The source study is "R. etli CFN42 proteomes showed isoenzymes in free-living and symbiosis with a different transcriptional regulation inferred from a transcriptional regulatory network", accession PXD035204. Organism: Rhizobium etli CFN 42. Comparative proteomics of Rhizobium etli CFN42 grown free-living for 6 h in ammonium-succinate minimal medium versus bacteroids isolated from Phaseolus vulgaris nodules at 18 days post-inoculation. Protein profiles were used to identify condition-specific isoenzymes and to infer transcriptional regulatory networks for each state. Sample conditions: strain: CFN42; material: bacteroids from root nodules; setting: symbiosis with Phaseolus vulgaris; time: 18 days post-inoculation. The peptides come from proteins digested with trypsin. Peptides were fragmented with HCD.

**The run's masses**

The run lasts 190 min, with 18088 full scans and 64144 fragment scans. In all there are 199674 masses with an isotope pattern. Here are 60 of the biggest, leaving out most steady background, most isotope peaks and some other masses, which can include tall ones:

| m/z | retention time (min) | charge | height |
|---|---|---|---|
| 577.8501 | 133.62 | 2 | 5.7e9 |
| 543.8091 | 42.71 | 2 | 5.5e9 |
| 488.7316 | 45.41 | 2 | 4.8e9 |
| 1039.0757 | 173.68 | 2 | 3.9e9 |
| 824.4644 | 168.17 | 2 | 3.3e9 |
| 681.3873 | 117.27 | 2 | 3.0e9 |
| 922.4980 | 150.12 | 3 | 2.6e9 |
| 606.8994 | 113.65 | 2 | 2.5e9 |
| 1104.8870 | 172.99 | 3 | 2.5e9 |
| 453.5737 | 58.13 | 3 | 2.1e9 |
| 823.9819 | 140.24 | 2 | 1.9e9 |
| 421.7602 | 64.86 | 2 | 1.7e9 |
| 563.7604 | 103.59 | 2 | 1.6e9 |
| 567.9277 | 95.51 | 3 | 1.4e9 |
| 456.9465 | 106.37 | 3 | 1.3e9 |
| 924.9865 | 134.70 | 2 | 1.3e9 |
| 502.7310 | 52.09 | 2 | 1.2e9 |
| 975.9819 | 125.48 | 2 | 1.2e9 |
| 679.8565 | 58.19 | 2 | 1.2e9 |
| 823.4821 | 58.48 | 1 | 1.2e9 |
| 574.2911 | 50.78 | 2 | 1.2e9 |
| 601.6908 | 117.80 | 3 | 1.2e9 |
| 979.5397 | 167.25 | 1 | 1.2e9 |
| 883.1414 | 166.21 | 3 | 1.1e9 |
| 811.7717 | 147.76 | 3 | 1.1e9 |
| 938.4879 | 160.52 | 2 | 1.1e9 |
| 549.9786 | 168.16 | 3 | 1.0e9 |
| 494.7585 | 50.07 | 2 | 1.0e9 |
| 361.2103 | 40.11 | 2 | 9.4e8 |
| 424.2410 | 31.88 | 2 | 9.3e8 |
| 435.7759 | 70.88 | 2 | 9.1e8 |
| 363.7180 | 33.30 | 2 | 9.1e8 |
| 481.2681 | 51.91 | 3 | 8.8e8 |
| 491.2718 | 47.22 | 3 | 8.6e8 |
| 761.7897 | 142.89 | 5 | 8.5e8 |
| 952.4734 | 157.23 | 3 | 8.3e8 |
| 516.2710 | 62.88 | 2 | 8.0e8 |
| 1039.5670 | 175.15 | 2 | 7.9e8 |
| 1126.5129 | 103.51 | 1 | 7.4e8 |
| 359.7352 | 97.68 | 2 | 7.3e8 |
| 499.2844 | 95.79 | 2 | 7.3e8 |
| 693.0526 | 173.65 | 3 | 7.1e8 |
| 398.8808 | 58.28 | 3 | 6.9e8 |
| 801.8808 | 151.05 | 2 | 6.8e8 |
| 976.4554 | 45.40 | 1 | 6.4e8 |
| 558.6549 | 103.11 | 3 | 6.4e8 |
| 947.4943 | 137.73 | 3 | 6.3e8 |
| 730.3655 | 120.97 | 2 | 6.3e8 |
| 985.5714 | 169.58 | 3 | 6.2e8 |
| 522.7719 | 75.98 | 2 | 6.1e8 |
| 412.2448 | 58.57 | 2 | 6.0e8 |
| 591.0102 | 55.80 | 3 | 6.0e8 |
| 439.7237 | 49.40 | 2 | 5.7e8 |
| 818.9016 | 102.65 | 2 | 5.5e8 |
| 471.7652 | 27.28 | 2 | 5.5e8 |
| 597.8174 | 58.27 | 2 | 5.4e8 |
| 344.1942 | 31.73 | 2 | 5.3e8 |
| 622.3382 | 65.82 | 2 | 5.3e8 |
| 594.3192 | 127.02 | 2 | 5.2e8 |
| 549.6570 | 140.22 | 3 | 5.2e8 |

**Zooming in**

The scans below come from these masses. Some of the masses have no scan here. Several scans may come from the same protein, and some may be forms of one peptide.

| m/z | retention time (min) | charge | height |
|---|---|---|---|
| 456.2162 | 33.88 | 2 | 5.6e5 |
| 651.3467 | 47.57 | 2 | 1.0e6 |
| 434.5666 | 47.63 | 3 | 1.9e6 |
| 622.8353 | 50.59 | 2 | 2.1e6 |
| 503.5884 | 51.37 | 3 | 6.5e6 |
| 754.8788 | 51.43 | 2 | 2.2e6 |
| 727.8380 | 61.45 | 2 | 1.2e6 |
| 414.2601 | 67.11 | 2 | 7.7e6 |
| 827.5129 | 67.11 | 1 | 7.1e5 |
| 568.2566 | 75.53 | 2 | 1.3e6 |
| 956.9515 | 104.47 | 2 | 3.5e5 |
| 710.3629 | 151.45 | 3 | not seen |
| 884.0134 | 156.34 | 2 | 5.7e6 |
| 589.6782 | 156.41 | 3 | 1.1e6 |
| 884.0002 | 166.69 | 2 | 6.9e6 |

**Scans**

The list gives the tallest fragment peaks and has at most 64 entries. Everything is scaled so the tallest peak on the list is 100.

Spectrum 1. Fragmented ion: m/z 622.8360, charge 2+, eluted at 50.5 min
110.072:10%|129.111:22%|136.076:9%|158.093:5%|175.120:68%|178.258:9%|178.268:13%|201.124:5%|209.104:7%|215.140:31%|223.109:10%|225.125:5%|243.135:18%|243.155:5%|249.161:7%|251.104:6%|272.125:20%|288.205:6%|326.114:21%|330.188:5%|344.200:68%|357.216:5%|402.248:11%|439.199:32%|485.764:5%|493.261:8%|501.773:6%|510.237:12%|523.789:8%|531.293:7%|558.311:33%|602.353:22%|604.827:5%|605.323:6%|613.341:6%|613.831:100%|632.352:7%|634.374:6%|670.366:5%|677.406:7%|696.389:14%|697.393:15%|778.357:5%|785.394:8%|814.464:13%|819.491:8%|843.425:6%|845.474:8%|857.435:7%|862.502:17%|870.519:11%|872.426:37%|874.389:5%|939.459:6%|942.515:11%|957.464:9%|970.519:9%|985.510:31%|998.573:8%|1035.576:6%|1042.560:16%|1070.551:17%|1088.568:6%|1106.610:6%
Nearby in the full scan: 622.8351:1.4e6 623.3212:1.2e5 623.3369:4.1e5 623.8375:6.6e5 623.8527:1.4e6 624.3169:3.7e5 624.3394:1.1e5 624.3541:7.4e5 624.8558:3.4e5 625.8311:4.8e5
Identified fragments: 175.120 = y(1) +R, 288.205 = y(2) +I, 402.248 = y(3) +N, 531.293 = y(4) +E, 344.200 = y(5)++ +R, 501.773 = y(8)++ +LSD, 558.311 = y(9)++ +I, 243.135 = b(2) +EI, 843.425 = b(7), 957.464 = b(8) +N, 1070.551 = b(9) +I, 158.093 = y(1)-NH3, 670.366 = y(5)-NH3, 785.394 = y(6)-NH3, 872.426 = y(7)-NH3, 985.510 = y(8)-NH3, 493.261 = y(8)-NH3++, 225.125 = b(2)-H2O, 939.459 = b(8)-H2O, 215.140 = a(2), 1042.560 = a(9), 613.831 = precursor-H2O++, 201.124 = internal LS
Assignment: EILSDRENIR (almost certain, 99%)
Protein: Probable outer membrane protein (RHE_CH03512, Q2K4G8)

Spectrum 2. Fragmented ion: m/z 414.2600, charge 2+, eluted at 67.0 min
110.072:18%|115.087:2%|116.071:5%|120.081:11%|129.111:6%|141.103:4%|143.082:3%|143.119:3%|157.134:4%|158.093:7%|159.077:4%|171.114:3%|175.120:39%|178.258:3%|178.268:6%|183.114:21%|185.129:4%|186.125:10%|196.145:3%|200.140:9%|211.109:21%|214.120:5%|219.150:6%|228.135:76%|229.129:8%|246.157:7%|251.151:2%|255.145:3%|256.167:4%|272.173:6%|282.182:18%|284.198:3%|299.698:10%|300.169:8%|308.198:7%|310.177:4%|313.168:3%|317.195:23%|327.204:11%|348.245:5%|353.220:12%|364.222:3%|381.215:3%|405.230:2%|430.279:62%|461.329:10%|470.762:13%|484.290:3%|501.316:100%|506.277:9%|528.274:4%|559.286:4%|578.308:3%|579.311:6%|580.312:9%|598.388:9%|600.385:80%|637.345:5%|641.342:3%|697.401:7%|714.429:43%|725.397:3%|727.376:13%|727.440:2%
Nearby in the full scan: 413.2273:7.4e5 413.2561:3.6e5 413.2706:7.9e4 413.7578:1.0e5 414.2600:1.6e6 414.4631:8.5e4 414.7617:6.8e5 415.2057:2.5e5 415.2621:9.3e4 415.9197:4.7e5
Identified fragments: 175.120 = y(1) +R, 246.157 = y(2) +A, 317.195 = y(3) +A, 430.279 = y(4) +L, 501.316 = y(5) +A, 600.385 = y(6) +V, 714.429 = y(7) +N, 228.135 = b(2) +LN, 327.204 = b(3) +V, 158.093 = y(1)-NH3, 229.129 = y(2)-NH3, 300.169 = y(3)-NH3, 484.290 = y(5)-NH3, 697.401 = y(7)-NH3, 211.109 = b(2)-NH3, 310.177 = b(3)-NH3, 381.215 = b(4)-NH3, 200.140 = a(2), 115.087 = internal AA-CO, 143.082 = internal AA, 143.119 = internal VA-CO, 157.134 = internal AL-CO, 171.114 = internal VA, 185.129 = internal AL, 186.125 = internal NV-CO, 214.120 = internal NV, 256.167 = internal ALA, 284.198 = internal VAL
Assignment: LNVALAAR (almost certain, 99%)
Protein: Probable outer membrane protein (RHE_CH03512, Q2K4G8)

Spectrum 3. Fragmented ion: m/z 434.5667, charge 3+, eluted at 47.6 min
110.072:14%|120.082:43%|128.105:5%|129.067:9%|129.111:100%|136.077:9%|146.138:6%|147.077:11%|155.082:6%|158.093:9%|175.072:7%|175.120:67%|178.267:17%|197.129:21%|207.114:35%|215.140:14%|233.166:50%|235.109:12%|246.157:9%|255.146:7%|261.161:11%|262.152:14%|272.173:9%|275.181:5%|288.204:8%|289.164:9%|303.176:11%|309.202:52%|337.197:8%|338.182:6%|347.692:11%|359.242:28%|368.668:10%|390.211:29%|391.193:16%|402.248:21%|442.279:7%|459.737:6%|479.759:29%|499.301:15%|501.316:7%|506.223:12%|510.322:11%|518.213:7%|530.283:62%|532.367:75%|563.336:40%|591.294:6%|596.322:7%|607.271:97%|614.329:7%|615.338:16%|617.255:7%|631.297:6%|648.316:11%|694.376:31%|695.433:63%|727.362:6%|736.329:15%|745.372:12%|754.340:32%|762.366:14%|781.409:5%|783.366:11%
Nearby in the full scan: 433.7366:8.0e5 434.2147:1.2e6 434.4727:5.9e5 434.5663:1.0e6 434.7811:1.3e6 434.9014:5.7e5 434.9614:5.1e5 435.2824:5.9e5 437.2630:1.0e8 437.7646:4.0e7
Identified fragments: 175.120 = y(1) +R, 289.164 = y(2) +N, 402.248 = y(3) +L, 501.316 = y(4) +V, 479.759 = y(8)++, 530.283 = y(9)++ +T, 158.093 = y(1)-NH3, 783.366 = b(7)-H2O, 215.140 = a(2)
Assignment: EITGRDEVLNR (almost certain, 99%)
Protein: Probable outer membrane protein (RHE_CH03512, Q2K4G8)
Likely interfering peptide: LFTDESR (2+), giving 261.161 = b(2), 262.152 = y(2), 391.193 = y(3), 506.223 = y(4), 607.271 = y(5), 754.340 = y(6)

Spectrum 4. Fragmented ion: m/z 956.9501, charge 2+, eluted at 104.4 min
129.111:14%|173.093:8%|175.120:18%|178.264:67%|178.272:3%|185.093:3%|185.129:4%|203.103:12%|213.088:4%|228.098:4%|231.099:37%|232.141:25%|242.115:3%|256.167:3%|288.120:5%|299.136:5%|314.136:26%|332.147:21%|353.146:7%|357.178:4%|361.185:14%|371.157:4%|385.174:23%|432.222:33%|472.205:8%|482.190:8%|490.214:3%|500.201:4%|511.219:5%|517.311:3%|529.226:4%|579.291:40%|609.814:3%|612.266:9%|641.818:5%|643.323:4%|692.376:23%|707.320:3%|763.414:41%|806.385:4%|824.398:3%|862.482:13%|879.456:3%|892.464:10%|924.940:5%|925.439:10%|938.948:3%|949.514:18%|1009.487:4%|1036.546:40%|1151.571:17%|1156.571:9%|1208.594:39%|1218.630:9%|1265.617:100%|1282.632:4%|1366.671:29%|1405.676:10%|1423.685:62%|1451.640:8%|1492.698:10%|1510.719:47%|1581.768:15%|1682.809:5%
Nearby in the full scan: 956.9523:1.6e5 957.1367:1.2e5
Identified fragments: 175.120 = y(1) +R, 232.141 = y(2) +G, 361.185 = y(3) +E, 432.222 = y(4) +A, 579.291 = y(5) +F, 692.376 = y(6) +L, 763.414 = y(7) +A, 862.482 = y(8) +V, 949.514 = y(9) +S, 1036.546 = y(10) +S, 1151.571 = y(11) +D, 1208.594 = y(12) +G, 1265.617 = y(13) +G, 1366.671 = y(14) +T, 1423.685 = y(15) +G, 1510.719 = y(16) +S, 1581.768 = y(17) +A, 1682.809 = y(18) +T, 231.099 = b(2) +TE, 332.147 = b(3) +T, 490.214 = b(5) +AS, 1405.676 = y(15)-H2O, 1492.698 = y(16)-H2O, 213.088 = b(2)-H2O, 314.136 = b(3)-H2O, 385.174 = b(4)-H2O, 472.205 = b(5)-H2O, 529.226 = b(6)-H2O, 203.103 = a(2), 173.093 = internal TA, 185.129 = internal AL
Assignment: TETASGTGGDSSVALFAEGR (almost certain, 99%)
Protein: Pilus assembly secretion protein (cpaC, Q2KDQ7)

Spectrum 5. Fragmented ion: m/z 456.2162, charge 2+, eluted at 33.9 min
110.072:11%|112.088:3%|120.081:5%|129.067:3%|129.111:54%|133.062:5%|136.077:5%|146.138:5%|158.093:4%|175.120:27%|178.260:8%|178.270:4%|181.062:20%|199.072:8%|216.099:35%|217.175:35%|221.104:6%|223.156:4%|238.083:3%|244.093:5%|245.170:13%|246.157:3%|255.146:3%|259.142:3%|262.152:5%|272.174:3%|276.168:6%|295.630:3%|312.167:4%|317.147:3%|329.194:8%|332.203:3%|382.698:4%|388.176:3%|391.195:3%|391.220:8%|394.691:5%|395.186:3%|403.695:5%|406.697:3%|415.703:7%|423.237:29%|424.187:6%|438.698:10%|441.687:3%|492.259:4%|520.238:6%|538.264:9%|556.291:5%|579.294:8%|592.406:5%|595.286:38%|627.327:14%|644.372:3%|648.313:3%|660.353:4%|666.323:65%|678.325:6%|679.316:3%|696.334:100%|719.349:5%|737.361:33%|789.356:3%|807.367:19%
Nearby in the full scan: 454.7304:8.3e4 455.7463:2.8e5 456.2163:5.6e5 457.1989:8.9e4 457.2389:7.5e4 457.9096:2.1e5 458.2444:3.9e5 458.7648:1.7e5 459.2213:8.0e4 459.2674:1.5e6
Identified fragments: 175.120 = y(1) +R, 276.168 = y(2) +T, 423.237 = y(3) +F, 538.264 = y(4) +D, 595.286 = y(5) +G, 696.334 = y(6) +T, 216.099 = b(2) +SQ, 317.147 = b(3) +T, 158.093 = y(1)-NH3, 259.142 = y(2)-NH3, 678.325 = y(6)-H2O, 807.367 = y(7)-NH3, 403.695 = y(7)-H2O++, 199.072 = b(2)-NH3, 112.088 = imm. R-NH3, 120.081 = imm. F
Assignment: SQTGDFTR (almost certain, 99%)
Protein: Probable sugar ABC transporter, substrate-binding protein (RHE_CH02085, Q2K8G7)

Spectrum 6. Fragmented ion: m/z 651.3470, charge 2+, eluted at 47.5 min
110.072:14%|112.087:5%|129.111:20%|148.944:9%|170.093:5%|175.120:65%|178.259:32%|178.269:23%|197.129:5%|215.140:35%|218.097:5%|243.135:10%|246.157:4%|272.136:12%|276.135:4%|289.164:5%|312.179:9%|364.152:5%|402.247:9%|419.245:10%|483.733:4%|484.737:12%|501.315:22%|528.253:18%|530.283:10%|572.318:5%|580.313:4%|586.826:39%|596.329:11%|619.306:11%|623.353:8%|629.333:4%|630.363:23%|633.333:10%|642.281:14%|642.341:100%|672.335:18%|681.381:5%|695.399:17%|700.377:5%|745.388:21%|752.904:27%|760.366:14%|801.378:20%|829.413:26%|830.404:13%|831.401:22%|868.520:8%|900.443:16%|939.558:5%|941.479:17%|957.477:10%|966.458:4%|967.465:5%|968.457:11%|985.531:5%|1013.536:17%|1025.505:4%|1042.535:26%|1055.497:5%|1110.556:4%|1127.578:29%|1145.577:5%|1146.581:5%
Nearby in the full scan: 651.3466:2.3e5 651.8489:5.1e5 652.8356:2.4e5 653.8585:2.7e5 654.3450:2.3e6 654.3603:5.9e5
The same neutral mass as scan 3, at another charge and at about the same time. Recurring here: scan 3's y(1), y(2), y(3), y(4) and y(9)++.
Identified fragments: 175.120 = y(1) +R, 289.164 = y(2) +N, 402.247 = y(3) +L, 501.315 = y(4) +V, 630.363 = y(5) +E, 745.388 = y(6) +D, 530.283 = y(9)++ +TGR, 586.826 = y(10)++ +I, 243.135 = b(2) +EI, 672.335 = b(6), 801.378 = b(7) +E, 900.443 = b(8) +V, 1013.536 = b(9) +L, 1127.578 = b(10) +N, 272.136 = y(2)-NH3, 941.479 = y(8)-NH3, 1042.535 = y(9)-NH3, 1110.556 = b(10)-NH3, 215.140 = a(2), 985.531 = a(9), 642.341 = precursor-H2O++, 112.087 = imm. R-NH3
Assignment: EITGRDEVLNR (almost certain, 99%)
Protein: Probable outer membrane protein (RHE_CH03512, Q2K4G8)

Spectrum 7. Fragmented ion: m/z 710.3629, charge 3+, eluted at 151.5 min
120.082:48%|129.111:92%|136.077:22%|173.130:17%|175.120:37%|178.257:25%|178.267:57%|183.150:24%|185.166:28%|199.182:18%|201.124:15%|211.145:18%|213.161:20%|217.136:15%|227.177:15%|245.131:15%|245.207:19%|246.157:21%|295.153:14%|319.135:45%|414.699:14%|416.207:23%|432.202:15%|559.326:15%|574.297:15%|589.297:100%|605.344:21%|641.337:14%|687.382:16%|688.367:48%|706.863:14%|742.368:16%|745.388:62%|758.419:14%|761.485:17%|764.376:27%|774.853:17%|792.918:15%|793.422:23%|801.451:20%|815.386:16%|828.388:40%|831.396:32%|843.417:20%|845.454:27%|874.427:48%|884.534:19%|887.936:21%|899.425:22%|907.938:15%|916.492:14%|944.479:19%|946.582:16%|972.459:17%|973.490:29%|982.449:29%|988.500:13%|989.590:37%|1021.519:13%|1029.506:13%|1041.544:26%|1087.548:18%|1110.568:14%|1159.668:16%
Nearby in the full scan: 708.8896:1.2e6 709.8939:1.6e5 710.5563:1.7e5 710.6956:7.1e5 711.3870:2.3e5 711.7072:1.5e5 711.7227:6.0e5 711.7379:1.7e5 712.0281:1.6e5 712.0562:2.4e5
Identified fragments: 175.120 = y(1) +R, 246.157 = y(2) +A, 828.388 = y(8), 414.699 = y(8)++, 899.425 = y(9) +A, 213.161 = b(2) +LV, 559.326 = b(6), 745.388 = b(8) +GE, 185.166 = a(2), 120.082 = imm. F
Assignment: LVAAGFGEFQPIAPGDTPDAR (highly likely, 90%)
Protein: Probable outer membrane protein (RHE_CH03512, Q2K4G8)

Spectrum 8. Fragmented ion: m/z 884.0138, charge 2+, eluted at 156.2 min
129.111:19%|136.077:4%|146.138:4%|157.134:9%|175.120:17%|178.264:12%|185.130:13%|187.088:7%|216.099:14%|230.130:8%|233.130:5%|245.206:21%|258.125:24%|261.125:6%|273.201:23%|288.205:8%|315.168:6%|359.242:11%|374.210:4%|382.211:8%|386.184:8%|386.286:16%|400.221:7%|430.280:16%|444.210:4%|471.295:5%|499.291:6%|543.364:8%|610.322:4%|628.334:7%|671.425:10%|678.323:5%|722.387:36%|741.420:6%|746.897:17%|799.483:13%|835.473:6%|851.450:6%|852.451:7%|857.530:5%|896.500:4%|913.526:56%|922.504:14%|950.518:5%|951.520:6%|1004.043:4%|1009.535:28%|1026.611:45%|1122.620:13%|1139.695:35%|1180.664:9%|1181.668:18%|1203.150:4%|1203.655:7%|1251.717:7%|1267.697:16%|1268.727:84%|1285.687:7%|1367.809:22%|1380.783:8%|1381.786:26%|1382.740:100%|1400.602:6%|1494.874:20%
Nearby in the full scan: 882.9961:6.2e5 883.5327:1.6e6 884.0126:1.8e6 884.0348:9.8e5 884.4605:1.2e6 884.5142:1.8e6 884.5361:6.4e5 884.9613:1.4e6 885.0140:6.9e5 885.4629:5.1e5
Identified fragments: 175.120 = y(1) +R, 288.205 = y(2) +L, 359.242 = y(3) +A, 430.280 = y(4) +A, 543.364 = y(5) +I, 671.425 = y(6) +Q, 799.483 = y(7) +Q, 913.526 = y(8) +N, 1026.611 = y(9) +L, 1139.695 = y(10) +L, 1367.809 = y(12) +VE, 185.130 = b(2) +AL, 400.221 = b(4) +SQ, 499.291 = b(5) +V, 628.334 = b(6) +E, 741.420 = b(7) +L, 896.500 = y(8)-NH3, 1251.717 = y(11)-NH3, 382.211 = b(4)-H2O, 610.322 = b(6)-H2O, 951.520 = b(9)-NH3, 157.134 = a(2), 471.295 = a(5), 216.099 = internal SQ, 315.168 = internal SQV, 444.210 = internal SQVE
Assignment: ALSQVELLNQQIAALR (almost certain, 99%)
Protein: Probable outer membrane protein (RHE_CH03512, Q2K4G8)
Likely interfering peptide: AWQPYLSSIPSSYLR (2+), giving 258.125 = b(2), 386.184 = b(3), 722.387 = y(6), 835.473 = y(7), 922.504 = y(8), 1009.535 = y(9), 1122.620 = y(10), 1285.687 = y(11), 1382.740 = y(12)

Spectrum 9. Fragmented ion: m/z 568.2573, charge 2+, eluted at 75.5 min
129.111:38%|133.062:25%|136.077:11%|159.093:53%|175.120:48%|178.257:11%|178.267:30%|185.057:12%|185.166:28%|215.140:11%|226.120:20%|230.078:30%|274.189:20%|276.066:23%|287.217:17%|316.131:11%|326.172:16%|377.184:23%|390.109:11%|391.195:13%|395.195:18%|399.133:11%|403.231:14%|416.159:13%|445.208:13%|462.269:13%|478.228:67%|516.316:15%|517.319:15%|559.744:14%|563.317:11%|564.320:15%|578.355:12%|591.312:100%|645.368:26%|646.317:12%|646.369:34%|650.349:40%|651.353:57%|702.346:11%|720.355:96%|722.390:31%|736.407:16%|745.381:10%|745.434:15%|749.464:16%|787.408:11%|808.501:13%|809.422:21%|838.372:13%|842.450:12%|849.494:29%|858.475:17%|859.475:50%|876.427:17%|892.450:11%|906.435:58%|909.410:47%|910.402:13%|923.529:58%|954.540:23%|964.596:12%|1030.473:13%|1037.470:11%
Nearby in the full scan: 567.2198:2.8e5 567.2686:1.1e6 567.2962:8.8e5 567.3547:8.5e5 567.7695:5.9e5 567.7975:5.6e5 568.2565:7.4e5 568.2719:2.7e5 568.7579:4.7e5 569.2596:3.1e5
Identified fragments: 175.120 = y(1) +R, 391.195 = y(3) +SE, 478.228 = y(4) +S, 591.312 = y(5) +L, 720.355 = y(6) +E, 906.435 = y(7) +W, 230.078 = b(2) +DN, 416.159 = b(3) +W, 702.346 = y(6)-H2O, 445.208 = y(7)-NH3++, 399.133 = b(3)-NH3, 559.744 = precursor-NH3++, 159.093 = imm. W
Assignment: DNWELSSER (almost certain, 99%)
Protein: Probable outer membrane protein (RHE_CH03512, Q2K4G8)
Likely interfering peptide: DC[Carbamidomethyl]NVEIEVR (2+), giving 274.189 = y(2), 276.066 = b(2), 390.109 = b(3), 403.231 = y(3), 516.316 = y(4), 858.475 = y(7)

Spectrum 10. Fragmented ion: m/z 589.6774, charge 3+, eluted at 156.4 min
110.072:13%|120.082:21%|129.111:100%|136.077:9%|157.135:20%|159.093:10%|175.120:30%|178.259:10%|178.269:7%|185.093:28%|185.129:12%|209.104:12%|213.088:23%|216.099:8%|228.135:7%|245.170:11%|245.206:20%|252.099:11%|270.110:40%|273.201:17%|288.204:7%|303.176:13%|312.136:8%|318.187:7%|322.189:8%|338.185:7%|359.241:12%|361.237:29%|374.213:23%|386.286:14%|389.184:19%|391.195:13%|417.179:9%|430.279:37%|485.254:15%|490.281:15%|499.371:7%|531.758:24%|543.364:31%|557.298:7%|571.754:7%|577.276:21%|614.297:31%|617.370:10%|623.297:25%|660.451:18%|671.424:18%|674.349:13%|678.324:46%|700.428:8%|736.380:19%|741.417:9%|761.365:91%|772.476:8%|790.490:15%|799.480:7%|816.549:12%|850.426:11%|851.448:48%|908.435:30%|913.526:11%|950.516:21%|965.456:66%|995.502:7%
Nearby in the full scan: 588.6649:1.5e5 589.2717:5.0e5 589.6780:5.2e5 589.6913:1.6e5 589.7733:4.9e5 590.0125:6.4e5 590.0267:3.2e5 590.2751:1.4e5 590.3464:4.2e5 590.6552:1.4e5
The same neutral mass as scan 8, in a different charge state and at about the same time. The peaks in common include scan 8's y(1), y(2), y(3), y(4), y(5), y(6), y(7) and y(8).
Identified fragments: 175.120 = y(1) +R, 288.204 = y(2) +L, 359.241 = y(3) +A, 430.279 = y(4) +A, 543.364 = y(5) +I, 671.424 = y(6) +Q, 799.480 = y(7) +Q, 913.526 = y(8) +N, 185.129 = b(2) +AL, 741.417 = b(7), 157.135 = a(2)
Assignment: ALSQVELLNQQIAALR (almost certain, 99%)
Protein: Probable outer membrane protein (RHE_CH03512, Q2K4G8)

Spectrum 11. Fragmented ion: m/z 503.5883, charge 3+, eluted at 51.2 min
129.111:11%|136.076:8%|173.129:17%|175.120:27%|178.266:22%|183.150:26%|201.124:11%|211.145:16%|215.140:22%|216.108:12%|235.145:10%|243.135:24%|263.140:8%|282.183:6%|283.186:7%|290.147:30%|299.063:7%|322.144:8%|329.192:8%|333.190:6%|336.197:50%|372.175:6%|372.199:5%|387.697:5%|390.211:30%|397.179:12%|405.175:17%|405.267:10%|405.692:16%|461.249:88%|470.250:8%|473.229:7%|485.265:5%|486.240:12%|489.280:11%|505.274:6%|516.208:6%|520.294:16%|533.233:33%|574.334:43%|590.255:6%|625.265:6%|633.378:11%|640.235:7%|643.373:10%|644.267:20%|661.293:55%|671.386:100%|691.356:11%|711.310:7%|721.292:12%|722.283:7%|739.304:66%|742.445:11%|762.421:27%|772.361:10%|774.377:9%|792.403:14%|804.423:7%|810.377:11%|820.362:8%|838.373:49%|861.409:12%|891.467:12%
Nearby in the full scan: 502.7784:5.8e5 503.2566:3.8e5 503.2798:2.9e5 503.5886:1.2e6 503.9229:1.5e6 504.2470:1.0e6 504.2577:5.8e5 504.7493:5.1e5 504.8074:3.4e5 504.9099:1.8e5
Identified fragments: 175.120 = y(1) +R, 333.190 = y(3) +TG, 390.211 = y(4) +G, 461.249 = y(5) +A, 574.334 = y(6) +L, 671.386 = y(7) +P, 336.197 = y(7)++, 625.265 = b(6), 739.304 = b(7) +N, 838.373 = b(8) +V, 372.199 = y(4)-H2O, 721.292 = b(7)-H2O, 722.283 = b(7)-NH3, 820.362 = b(8)-H2O, 711.310 = a(7), 810.377 = a(8), 183.150 = internal PL-CO, 211.145 = internal PL, 282.183 = internal PLA
Assignment: VDGHTDNVPLAGTGR (almost certain, 99%)
Protein: Probable outer membrane protein (RHE_CH03512, Q2K4G8)

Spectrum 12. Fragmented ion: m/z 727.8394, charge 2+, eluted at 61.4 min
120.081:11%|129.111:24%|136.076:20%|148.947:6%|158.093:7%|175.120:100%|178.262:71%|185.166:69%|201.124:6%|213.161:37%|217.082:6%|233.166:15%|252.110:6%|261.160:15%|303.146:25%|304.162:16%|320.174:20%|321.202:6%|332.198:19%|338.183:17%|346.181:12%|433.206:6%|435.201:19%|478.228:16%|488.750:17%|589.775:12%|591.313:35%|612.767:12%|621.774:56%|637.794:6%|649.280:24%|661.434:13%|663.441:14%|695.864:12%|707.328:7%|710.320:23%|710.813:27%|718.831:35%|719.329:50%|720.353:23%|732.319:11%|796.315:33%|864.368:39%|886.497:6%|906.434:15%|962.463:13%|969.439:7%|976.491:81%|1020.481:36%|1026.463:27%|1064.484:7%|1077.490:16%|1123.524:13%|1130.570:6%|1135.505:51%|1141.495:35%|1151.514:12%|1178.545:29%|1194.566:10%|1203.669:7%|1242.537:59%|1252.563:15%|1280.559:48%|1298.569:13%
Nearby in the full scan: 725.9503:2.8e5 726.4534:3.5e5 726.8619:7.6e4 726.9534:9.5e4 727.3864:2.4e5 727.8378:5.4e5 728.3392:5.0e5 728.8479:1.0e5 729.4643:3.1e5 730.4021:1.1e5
Compared with scan 9, this peptide measures about 319.16 Da heavier. Shared peaks include scan 9's y(1), y(4), y(5), y(6) and y(7).
Identified fragments: 175.120 = y(1) +R, 304.162 = y(2) +E, 478.228 = y(4) +SS, 591.313 = y(5) +L, 720.353 = y(6) +E, 906.434 = y(7) +W, 1020.481 = y(8) +N, 1135.505 = y(9) +D, 320.174 = b(2) +YR, 435.201 = b(3) +D, 864.368 = b(6) +NWE, 1064.484 = b(8) +LS, 1151.514 = b(9) +S, 1280.559 = b(10) +E, 158.093 = y(1)-NH3, 637.794 = y(10)-NH3++, 303.146 = b(2)-NH3, 1123.524 = a(9), 1252.563 = a(10), 718.831 = precursor-H2O++, 719.329 = precursor-NH3++, 136.076 = imm. Y
Assignment: YRDNWELSSER (almost certain, 99%)
Protein: Probable outer membrane protein (RHE_CH03512, Q2K4G8)

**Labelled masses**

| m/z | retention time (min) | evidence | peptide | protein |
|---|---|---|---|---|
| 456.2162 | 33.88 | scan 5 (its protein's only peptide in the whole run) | SQTGDFTR | Probable sugar ABC transporter, substrate-binding protein (Q2K8G7) (rests on one peptide) |
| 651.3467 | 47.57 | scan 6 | EITGRDEVLNR | Probable outer membrane protein (Q2K4G8) |
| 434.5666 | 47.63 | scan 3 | EITGRDEVLNR | Probable outer membrane protein (Q2K4G8) |
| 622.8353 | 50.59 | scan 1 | EILSDRENIR | Probable outer membrane protein (Q2K4G8) |
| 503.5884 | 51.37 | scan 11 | VDGHTDNVPLAGTGR | Probable outer membrane protein (Q2K4G8) |
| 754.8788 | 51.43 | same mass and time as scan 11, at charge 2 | VDGHTDNVPLAGTGR | Probable outer membrane protein (Q2K4G8) |
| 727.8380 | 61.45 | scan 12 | YRDNWELSSER | Probable outer membrane protein (Q2K4G8) |
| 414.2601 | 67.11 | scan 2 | LNVALAAR | Probable outer membrane protein (Q2K4G8) |
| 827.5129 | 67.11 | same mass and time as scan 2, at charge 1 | LNVALAAR | Probable outer membrane protein (Q2K4G8) |
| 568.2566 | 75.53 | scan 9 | DNWELSSER | Probable outer membrane protein (Q2K4G8) |
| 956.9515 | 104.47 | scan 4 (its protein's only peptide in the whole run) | TETASGTGGDSSVALFAEGR | cpaC (rests on one peptide) |
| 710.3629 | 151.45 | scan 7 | LVAAGFGEFQPIAPGDTPDAR | Probable outer membrane protein (Q2K4G8) |
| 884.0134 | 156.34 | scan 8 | ALSQVELLNQQIAALR | Probable outer membrane protein (Q2K4G8) |
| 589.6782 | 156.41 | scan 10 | ALSQVELLNQQIAALR | Probable outer membrane protein (Q2K4G8) |
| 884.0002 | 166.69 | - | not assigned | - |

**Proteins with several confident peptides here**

- Scans 1, 2, 3, 6, 7, 8, 9, 10, 11 and 12: 8 peptides of Probable outer membrane protein (RHE_CH03512, Q2K4G8). These scans cover residues 47-57, 135-150, 181-188, 205-214, 267-292 and 310-330 of its 343 residues.